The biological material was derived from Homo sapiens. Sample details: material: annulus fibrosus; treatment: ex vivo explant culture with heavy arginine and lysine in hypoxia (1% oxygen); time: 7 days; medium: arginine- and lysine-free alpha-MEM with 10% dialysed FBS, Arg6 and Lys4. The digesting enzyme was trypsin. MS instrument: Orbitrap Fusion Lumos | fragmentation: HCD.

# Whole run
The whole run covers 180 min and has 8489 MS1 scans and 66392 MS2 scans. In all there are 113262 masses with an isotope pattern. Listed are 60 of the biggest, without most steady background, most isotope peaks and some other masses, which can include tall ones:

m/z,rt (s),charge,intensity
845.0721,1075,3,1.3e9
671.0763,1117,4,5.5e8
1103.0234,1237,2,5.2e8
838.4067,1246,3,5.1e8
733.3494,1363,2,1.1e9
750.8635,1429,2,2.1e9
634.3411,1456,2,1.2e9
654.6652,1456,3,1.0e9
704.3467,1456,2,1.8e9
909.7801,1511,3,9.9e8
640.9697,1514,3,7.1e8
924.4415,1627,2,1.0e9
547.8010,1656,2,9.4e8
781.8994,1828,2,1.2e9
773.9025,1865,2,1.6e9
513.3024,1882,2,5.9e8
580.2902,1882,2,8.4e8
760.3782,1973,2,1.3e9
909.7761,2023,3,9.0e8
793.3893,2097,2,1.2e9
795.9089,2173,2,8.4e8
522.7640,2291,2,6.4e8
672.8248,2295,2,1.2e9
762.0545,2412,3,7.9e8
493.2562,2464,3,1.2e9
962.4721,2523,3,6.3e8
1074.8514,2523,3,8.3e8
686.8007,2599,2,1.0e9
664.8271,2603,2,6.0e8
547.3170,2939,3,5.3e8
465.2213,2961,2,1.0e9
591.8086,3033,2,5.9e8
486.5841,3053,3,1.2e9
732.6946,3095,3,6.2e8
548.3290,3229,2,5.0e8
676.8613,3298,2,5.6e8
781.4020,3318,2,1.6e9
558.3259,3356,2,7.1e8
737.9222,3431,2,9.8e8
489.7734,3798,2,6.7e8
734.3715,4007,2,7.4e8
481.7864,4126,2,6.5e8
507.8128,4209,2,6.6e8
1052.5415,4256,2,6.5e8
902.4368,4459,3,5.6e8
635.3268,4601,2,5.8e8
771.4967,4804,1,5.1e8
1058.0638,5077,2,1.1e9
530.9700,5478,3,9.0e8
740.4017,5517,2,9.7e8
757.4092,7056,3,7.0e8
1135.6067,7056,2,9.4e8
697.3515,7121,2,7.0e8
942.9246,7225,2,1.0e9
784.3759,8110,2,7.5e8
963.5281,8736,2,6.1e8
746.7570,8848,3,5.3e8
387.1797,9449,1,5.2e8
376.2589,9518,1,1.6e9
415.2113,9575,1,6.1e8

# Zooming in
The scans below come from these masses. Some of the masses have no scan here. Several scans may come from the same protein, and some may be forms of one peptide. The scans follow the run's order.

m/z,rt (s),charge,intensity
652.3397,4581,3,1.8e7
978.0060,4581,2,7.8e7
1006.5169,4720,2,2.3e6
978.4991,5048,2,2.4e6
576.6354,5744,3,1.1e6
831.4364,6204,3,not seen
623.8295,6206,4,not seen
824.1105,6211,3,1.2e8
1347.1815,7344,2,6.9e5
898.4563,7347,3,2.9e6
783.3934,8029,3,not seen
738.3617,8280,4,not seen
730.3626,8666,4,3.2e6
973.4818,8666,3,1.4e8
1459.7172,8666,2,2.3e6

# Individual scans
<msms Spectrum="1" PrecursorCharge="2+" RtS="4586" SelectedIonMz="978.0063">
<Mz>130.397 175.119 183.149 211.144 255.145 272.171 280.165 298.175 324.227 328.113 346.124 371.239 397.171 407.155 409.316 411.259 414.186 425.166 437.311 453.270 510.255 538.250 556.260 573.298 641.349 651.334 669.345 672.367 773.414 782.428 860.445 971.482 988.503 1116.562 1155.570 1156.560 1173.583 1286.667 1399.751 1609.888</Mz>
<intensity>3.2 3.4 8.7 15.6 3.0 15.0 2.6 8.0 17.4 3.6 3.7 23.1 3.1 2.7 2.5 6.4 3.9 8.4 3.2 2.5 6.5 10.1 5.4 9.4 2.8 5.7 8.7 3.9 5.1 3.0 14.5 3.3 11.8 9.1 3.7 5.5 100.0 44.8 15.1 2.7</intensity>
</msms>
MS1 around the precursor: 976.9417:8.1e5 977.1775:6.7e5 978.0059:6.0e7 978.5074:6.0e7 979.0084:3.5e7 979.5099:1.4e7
Potential peptides:
1) EESPLLIGQQSTVSDVPR, very strong
From: Fibronectin (FN1, P02751)
Interpreted peaks: 175.119 is y1; 272.171 is y2; 371.239 is y3; 573.298 is y5; 672.367 is y6; 773.414 is y7; 860.445 is y8; 988.503 is y9; 1116.562 is y10; 1173.583 is y11; 1286.667 is y12; 1399.751 is y13; 1609.888 is y15; 346.124 is b3; 556.260 is b5; 669.345 is b6; 782.428 is b7; 255.145 is y2-NH3; 971.482 is y9-NH3; 1155.570 is y11-H2O; 1156.560 is y11-NH3; 328.113 is b3-H2O; 425.166 is b4-H2O; 538.250 is b5-H2O; 651.334 is b6-H2O; 641.349 is a6; 183.149 is int(PL-CO); 211.144 is int(PL); 280.165 is int(SPL-H2O); 298.175 is int(SPL); 324.227 is int(PLL); 411.259 is int(SPLL); 437.311 is int(PLLI)

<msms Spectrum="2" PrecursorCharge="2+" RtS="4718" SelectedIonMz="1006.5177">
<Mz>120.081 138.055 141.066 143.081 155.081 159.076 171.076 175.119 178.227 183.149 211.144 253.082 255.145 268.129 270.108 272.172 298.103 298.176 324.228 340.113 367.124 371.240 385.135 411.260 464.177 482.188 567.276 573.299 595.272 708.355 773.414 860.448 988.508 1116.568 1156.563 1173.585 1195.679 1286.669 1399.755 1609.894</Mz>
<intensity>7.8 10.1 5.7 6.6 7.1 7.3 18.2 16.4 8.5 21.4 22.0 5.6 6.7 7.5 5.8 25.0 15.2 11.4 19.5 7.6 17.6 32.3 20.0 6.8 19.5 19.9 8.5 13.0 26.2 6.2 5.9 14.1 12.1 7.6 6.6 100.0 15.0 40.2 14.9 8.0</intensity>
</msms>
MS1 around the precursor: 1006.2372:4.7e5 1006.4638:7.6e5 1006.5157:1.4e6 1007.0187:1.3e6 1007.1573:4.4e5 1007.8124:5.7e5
Potential peptides:
1) (cam)-EESPLLIGQQSTVSDVPR, very weak
2) EE(cam)SPLLIGQQSTVSDVPR, very weak
3) E(cam)ESPLLIGQQSTVSDVPR, very weak
From: Fibronectin (FN1, P02751), if the peptide is right
Interpreted peaks (first sequence): 175.119 is y1; 272.172 is y2; 371.240 is y3; 573.299 is y5; 773.414 is y7; 860.448 is y8; 988.508 is y9; 1116.568 is y10; 1173.585 is y11; 1286.669 is y12; 1399.755 is y13; 1609.894 is y15; 255.145 is y2-NH3; 1156.563 is y11-NH3; 298.103 is b2-H2O; 385.135 is b3-H2O; 482.188 is b4-H2O; 595.272 is b5-H2O; 708.355 is b6-H2O; 159.076 is a1; 183.149 is int(PL-CO); 211.144 is int(PL); 298.176 is int(SPL); 324.228 is int(PLL); 411.260 is int(SPLL)

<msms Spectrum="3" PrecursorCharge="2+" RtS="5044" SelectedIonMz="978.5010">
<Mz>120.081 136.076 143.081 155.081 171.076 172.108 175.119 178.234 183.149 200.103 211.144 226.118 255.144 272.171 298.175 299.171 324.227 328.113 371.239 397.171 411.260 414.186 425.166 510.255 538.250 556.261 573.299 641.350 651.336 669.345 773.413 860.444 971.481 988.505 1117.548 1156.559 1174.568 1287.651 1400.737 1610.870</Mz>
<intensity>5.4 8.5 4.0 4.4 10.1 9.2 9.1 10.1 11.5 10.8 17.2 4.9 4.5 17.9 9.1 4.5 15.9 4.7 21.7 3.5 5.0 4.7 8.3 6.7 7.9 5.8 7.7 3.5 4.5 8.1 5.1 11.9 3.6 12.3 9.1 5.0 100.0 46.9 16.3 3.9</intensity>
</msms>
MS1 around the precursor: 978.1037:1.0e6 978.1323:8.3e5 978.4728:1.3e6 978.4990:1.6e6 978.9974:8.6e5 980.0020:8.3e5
Against scan 1, this peptide measures about 0.99 Da heavier. Shared peaks include scan 1's b6, y1, y2, y3, y5, y7, y8 and y9. Moved by the same mass: scan 1's y10 to 1117.548, y11 to 1174.568, y12 to 1287.651, y13 to 1400.737, y15 to 1610.870.
Potential peptides:
1) EESPLLIGQ(deam)QSTVSDVPR, very strong
From: Fibronectin (FN1, P02751)
Interpreted peaks: 175.119 is y1; 272.171 is y2; 371.239 is y3; 573.299 is y5; 773.413 is y7; 860.444 is y8; 988.505 is y9; 1117.548 is y10; 1174.568 is y11; 1287.651 is y12; 1400.737 is y13; 1610.870 is y15; 556.261 is b5; 669.345 is b6; 255.144 is y2-NH3; 971.481 is y9-NH3; 1156.559 is y11-H2O; 328.113 is b3-H2O; 425.166 is b4-H2O; 538.250 is b5-H2O; 651.336 is b6-H2O; 641.350 is a6; 183.149 is int(PL-CO); 211.144 is int(PL); 298.175 is int(SPL); 324.227 is int(PLL); 411.260 is int(SPLL)

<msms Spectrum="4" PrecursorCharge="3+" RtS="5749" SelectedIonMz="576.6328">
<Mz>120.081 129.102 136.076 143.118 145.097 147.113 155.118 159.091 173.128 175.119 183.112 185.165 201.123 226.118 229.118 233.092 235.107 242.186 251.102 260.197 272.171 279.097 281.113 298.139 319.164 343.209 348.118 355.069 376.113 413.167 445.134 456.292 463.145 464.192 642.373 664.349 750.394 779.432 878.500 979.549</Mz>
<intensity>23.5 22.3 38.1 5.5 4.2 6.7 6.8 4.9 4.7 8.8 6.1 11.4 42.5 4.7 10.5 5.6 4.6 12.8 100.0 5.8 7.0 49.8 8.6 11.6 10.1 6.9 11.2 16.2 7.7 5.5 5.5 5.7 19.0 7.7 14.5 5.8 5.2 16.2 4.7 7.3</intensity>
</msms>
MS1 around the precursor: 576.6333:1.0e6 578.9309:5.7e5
Potential peptides:
1) DITANSFTVHWIAPR, very strong
From: Fibronectin (FN1, P02751)
Interpreted peaks: 175.119 is y1; 272.171 is y2; 343.209 is y3; 456.292 is y4; 642.373 is y5; 779.432 is y6; 878.500 is y7; 979.549 is y8; 664.349 is y11++; 750.394 is y13++; 229.118 is b2; 201.123 is a2; 120.081 is imm F; 159.091 is imm W

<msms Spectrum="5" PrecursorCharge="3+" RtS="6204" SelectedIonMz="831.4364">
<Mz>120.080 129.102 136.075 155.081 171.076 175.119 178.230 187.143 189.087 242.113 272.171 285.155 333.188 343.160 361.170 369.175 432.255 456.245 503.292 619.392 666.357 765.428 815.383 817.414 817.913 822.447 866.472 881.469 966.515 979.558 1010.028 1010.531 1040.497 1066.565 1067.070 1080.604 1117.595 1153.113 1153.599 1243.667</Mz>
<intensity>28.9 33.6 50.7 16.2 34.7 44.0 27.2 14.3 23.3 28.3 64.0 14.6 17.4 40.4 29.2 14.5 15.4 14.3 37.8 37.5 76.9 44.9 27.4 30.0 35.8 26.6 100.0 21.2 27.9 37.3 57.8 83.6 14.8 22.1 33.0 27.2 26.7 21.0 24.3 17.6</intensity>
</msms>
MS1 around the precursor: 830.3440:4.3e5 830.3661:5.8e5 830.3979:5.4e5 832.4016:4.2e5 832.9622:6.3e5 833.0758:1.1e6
Potential peptides:
1) STATISGLKPGVDYTITVYAVTGR + a sodium ion in place of a proton (+21.982 Da) (site open), strong
From: Fibronectin (FN1, P02751)
Interpreted peaks: 175.119 is y1; 333.188 is y3; 432.255 is y4; 503.292 is y5; 666.357 is y6; 765.428 is y7; 866.472 is y8; 979.558 is y9; 1080.604 is y10; 1243.667 is y11; 817.414 is y15++; 881.469 is y16++; 966.515 is y18++; 1010.028 is y19++; 1066.565 is y20++; 189.087 is b2; 361.170 is b4; 171.076 is b2-H2O; 242.113 is b3-H2O; 343.160 is b4-H2O; 456.245 is b5-H2O; 155.081 is int(PG); 136.075 is imm Y; 817.913 is y15++ isotope; 1010.531 is y19++ isotope; 1067.070 is y20++ isotope

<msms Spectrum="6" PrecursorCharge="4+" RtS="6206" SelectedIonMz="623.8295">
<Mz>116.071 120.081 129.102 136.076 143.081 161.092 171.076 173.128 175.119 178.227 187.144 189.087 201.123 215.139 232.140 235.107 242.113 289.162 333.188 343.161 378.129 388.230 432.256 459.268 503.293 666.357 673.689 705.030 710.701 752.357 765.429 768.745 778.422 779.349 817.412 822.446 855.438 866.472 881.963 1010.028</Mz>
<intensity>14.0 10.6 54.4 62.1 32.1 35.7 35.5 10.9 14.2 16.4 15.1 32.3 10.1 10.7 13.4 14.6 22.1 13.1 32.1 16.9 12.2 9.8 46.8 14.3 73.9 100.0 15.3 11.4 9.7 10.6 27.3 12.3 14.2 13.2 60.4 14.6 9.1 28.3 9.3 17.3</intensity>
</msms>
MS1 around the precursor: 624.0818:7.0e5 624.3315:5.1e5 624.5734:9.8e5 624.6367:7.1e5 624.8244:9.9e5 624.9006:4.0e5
Potential peptides:
1) STATISGLKPGVDYTITVYAVTGR + a sodium ion in place of a proton (+21.982 Da) (site open), weak
From: Fibronectin (FN1, P02751), if the peptide is right
Interpreted peaks: 175.119 is y1; 232.140 is y2; 333.188 is y3; 432.256 is y4; 503.293 is y5; 666.357 is y6; 765.429 is y7; 866.472 is y8; 817.412 is y15++; 1010.028 is y19++; 673.689 is y19+++; 768.745 is y22+++; 189.087 is b2; 171.076 is b2-H2O; 242.113 is b3-H2O; 343.161 is b4-H2O; 855.438 is b17-H2O++; 161.092 is a2; 173.128 is int(IS-CO); 187.144 is int(TI-CO); 201.123 is int(IS); 215.139 is int(TI); 235.107 is int(YA); 136.076 is imm Y

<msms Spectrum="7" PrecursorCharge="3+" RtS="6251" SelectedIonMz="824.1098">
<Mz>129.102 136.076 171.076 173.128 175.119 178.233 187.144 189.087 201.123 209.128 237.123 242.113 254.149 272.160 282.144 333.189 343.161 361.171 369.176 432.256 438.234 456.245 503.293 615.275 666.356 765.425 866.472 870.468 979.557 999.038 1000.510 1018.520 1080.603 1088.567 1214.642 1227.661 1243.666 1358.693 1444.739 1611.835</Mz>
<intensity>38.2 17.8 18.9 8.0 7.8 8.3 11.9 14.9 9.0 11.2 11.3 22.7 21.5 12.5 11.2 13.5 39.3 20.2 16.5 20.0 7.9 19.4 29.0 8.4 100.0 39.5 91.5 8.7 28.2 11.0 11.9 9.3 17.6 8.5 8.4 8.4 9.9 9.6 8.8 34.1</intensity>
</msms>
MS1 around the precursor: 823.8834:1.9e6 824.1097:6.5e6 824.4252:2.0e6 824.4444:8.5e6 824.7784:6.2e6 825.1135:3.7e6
Against scan 5, the neutral mass is about 21.98 Da lighter. The peaks in common include scan 5's y4, y5, y6, y7, y8, y9, y10 and y11. Moved by the same mass, divided by the ion's charge: scan 5's y16++ to 870.468, y19++ to 999.038.
Potential peptides:
1) STATISGLKPGVDYTITVYAVTGR, very strong
From: Fibronectin (FN1, P02751)
Interpreted peaks: 175.119 is y1; 333.189 is y3; 432.256 is y4; 503.293 is y5; 666.356 is y6; 765.425 is y7; 866.472 is y8; 979.557 is y9; 1080.603 is y10; 1243.666 is y11; 1358.693 is y12; 1611.835 is y15; 870.468 is y16++; 999.038 is y19++; 189.087 is b2; 361.171 is b4; 1227.661 is b13; 171.076 is b2-H2O; 242.113 is b3-H2O; 343.161 is b4-H2O; 456.245 is b5-H2O; 173.128 is int(IS-CO); 201.123 is int(IS); 254.149 is int(PGV); 272.160 is int(AVT); 369.176 is int(PGVD); 136.076 is imm Y

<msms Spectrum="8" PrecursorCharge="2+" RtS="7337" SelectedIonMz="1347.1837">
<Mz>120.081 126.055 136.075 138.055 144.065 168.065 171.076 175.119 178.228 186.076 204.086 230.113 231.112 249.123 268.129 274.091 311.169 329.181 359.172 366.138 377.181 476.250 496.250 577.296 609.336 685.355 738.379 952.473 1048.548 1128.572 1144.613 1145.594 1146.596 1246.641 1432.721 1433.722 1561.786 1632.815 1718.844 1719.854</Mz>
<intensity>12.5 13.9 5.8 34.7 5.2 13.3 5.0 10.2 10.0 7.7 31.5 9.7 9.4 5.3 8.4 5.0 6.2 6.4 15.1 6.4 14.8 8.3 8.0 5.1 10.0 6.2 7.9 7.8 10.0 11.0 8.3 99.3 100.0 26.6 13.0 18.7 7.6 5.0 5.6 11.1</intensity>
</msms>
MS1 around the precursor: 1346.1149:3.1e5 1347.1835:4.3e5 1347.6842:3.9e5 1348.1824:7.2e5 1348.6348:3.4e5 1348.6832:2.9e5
Potential peptides:
1) FTQVTPTSLSAQWTPPNVQ(deam)LTGYR, strong
2) FTQVTPTSLSAQWTPPN(deam)VQLTGYR, very weak
From: Fibronectin (FN1, P02751)
Interpreted peaks (first sequence): 175.119 is y1; 496.250 is y4; 609.336 is y5; 738.379 is y6; 1048.548 is y9; 1145.594 is y10; 1246.641 is y11; 1432.721 is y12; 1718.844 is y15; 249.123 is b2; 377.181 is b3; 476.250 is b4; 577.296 is b5; 1128.572 is y10-NH3; 231.112 is b2-H2O; 359.172 is b3-H2O; 230.113 is int(TQ); 311.169 is int(PNV); 329.181 is int(TQV); 120.081 is imm F; 136.075 is imm Y; 1146.596 is y10 isotope; 1433.722 is y12 isotope; 1719.854 is y15 isotope

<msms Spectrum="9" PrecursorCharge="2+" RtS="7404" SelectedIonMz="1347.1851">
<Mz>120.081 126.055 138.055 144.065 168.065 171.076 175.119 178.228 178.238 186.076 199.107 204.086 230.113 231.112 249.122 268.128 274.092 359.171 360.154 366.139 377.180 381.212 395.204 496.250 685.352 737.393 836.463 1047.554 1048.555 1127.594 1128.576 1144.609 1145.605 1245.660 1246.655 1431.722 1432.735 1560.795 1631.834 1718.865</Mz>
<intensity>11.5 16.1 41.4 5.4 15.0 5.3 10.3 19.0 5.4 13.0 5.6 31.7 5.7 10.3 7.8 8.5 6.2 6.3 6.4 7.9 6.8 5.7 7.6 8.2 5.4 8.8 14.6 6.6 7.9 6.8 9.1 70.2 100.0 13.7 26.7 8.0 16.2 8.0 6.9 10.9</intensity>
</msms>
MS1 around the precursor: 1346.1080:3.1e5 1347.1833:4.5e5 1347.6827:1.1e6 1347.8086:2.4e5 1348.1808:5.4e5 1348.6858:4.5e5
Same precursor as scan 8. A modification may sit on another residue here, which would move the fragments between the two sites. The peaks in common include scan 8's b3, y1, y4, y9, y10, y11, y12 and y15.
Potential peptides:
1) FTQVTPTSLSAQWTPPN(deam)VQLTGYR, strong
From: Fibronectin (FN1, P02751)
Interpreted peaks: 175.119 is y1; 395.204 is y3; 496.250 is y4; 737.393 is y6; 836.463 is y7; 1048.555 is y9; 1145.605 is y10; 1246.655 is y11; 1432.735 is y12; 1560.795 is y13; 1631.834 is y14; 1718.865 is y15; 249.122 is b2; 377.180 is b3; 1127.594 is y10-H2O; 1128.576 is y10-NH3; 231.112 is b2-H2O; 359.171 is b3-H2O; 360.154 is b3-NH3; 199.107 is int(TP); 230.113 is int(TQ); 120.081 is imm F

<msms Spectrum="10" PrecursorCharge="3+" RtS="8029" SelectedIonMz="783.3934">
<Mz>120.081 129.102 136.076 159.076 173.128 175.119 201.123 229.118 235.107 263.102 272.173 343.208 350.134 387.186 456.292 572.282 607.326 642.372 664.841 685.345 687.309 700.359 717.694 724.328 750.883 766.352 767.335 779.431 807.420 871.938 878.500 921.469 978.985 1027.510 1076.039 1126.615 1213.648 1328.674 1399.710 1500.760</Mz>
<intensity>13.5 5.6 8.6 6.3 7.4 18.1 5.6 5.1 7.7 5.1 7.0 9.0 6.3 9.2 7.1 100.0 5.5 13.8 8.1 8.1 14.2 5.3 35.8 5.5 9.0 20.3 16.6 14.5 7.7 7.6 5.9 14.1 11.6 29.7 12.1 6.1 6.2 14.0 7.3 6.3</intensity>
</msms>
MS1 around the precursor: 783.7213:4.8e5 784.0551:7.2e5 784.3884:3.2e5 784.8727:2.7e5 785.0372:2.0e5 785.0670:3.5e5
Relative to scan 4, this peptide measures about 620.28 Da heavier. The peaks in common include that scan's y1, y2, y3, y4, y5, y6 and y7.
Potential peptides:
1) TGIDFSDITANSFTVHWIAPR, very strong
From: Fibronectin (FN1, P02751)
Interpreted peaks: 175.119 is y1; 272.173 is y2; 343.208 is y3; 456.292 is y4; 642.372 is y5; 779.431 is y6; 878.500 is y7; 1126.615 is y9; 1213.648 is y10; 607.326 is y10++; 159.076 is b2; 387.186 is b4; 350.134 is int(DFS); 120.081 is imm F

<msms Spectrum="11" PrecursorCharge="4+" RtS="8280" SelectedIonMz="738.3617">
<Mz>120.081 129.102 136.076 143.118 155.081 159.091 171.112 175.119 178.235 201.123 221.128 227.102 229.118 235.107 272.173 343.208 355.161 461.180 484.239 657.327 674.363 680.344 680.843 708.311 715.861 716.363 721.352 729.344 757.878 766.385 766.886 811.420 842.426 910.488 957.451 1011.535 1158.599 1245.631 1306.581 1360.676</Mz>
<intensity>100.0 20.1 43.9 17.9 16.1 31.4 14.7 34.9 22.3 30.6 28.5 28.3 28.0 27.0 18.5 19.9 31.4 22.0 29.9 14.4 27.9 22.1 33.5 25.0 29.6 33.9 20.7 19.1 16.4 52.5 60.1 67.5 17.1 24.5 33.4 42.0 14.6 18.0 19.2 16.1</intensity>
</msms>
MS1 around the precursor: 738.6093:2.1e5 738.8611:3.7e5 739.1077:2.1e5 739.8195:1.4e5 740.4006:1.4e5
Against scan 10, the neutral mass is about 602.26 Da heavier. Recurring here: scan 10's y1, y2 and y3.
Potential peptides:
1) TGLDSPTGIDFSDITANSFTVHW(diox)IAPR, strong
From: Fibronectin (FN1, P02751)
Interpreted peaks: 175.119 is y1; 272.173 is y2; 343.208 is y3; 674.363 is y5; 811.420 is y6; 910.488 is y7; 1011.535 is y8; 1158.599 is y9; 1245.631 is y10; 680.344 is y11++; 715.861 is y12++; 766.385 is y13++; 729.344 is b8; 842.426 is b9; 957.451 is b10; 1306.581 is b13; 757.878 is y13-NH3++; 143.118 is int(GL-CO); 171.112 is int(GL); 201.123 is int(TV); 229.118 is int(LD); 235.107 is int(FS); 484.239 is int(PTGID); 120.081 is imm F; 159.091 is imm W; 680.843 is y11++ isotope; 716.363 is y12++ isotope; 766.886 is y13++ isotope

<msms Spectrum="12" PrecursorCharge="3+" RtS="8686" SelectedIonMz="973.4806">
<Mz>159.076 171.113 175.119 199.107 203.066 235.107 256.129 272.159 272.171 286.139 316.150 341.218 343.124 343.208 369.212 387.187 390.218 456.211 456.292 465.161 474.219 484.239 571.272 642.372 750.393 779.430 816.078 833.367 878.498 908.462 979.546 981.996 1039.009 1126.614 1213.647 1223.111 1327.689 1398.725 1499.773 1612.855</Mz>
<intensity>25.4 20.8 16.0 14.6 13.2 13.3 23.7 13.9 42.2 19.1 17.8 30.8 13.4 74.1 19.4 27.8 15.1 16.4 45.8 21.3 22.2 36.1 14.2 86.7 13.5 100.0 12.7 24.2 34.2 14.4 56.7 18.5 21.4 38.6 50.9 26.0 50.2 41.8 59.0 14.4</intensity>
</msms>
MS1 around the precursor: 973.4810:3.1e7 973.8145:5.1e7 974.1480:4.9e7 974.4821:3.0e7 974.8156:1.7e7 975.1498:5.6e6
Relative to scan 11, this peptide measures about 32.00 Da lighter. Recurring here: scan 11's y1, y2 and y3. Moved by the same mass: that scan's y5 to 642.372, y6 to 779.430, y7 to 878.498, y8 to 979.546, y9 to 1126.614.
Potential peptides:
1) TGLDSPTGIDFSDITANSFTVHWIAPR, very strong
From: Fibronectin (FN1, P02751)
Interpreted peaks: 175.119 is y1; 272.171 is y2; 343.208 is y3; 456.292 is y4; 642.372 is y5; 779.430 is y6; 390.218 is y6++; 878.498 is y7; 979.546 is y8; 1126.614 is y9; 1213.647 is y10; 1327.689 is y11; 1398.725 is y12; 1499.773 is y13; 750.393 is y13++; 1612.855 is y14; 1039.009 is y18++; 1223.111 is y22++; 159.076 is b2; 272.159 is b3; 387.187 is b4; 474.219 is b5; 571.272 is b6; 456.211 is b5-H2O; 171.113 is int(GL); 199.107 is int(PT); 203.066 is int(DS); 235.107 is int(FS); 256.129 is int(PTG); 286.139 is int(GLD); 316.150 is int(LDS); 369.212 is int(PTGI); 465.161 is int(DFSD); 484.239 is int(PTGID)

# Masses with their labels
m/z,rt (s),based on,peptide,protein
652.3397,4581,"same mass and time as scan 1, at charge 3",EESPLLIGQQSTVSDVPR,FN1
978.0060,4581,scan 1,EESPLLIGQQSTVSDVPR,FN1
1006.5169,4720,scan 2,(cam)-EESPLLIGQQSTVSDVPR (only a guess),"FN1, if the peptide is right"
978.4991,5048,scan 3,EESPLLIGQ(deam)QSTVSDVPR,FN1
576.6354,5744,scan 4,DITANSFTVHWIAPR,FN1
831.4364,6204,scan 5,STATISGLKPGVDYTITVYAVTGR with a sodium ion in place of a proton (+21.982 Da) (unlocalised),FN1
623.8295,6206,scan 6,STATISGLKPGVDYTITVYAVTGR + a sodium ion in place of a proton (+21.982 Da) (site open) (only a guess),"FN1, if the peptide is right"
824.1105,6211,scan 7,STATISGLKPGVDYTITVYAVTGR,FN1
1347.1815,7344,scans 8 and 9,FTQVTPTSLSAQWTPPN(deam)VQLTGYR,FN1
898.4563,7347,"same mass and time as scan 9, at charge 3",FTQVTPTSLSAQWTPPN(deam)VQLTGYR,FN1
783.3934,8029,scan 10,TGIDFSDITANSFTVHWIAPR,FN1
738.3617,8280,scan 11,TGLDSPTGIDFSDITANSFTVHW(diox)IAPR,FN1
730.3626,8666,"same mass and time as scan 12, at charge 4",TGLDSPTGIDFSDITANSFTVHWIAPR,FN1
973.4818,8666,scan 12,TGLDSPTGIDFSDITANSFTVHWIAPR,FN1
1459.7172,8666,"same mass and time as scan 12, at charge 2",TGLDSPTGIDFSDITANSFTVHWIAPR,FN1

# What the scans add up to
- Scans 1, 3, 4, 5, 7, 8, 9, 10, 11 and 12: 6 peptides of Fibronectin (FN1, P02751). These scans cover residues 1447-1473, 1526-1543, 1592-1615 and 1821-1844 of its 2477 residues. Scans 2 and 6 may belong here too.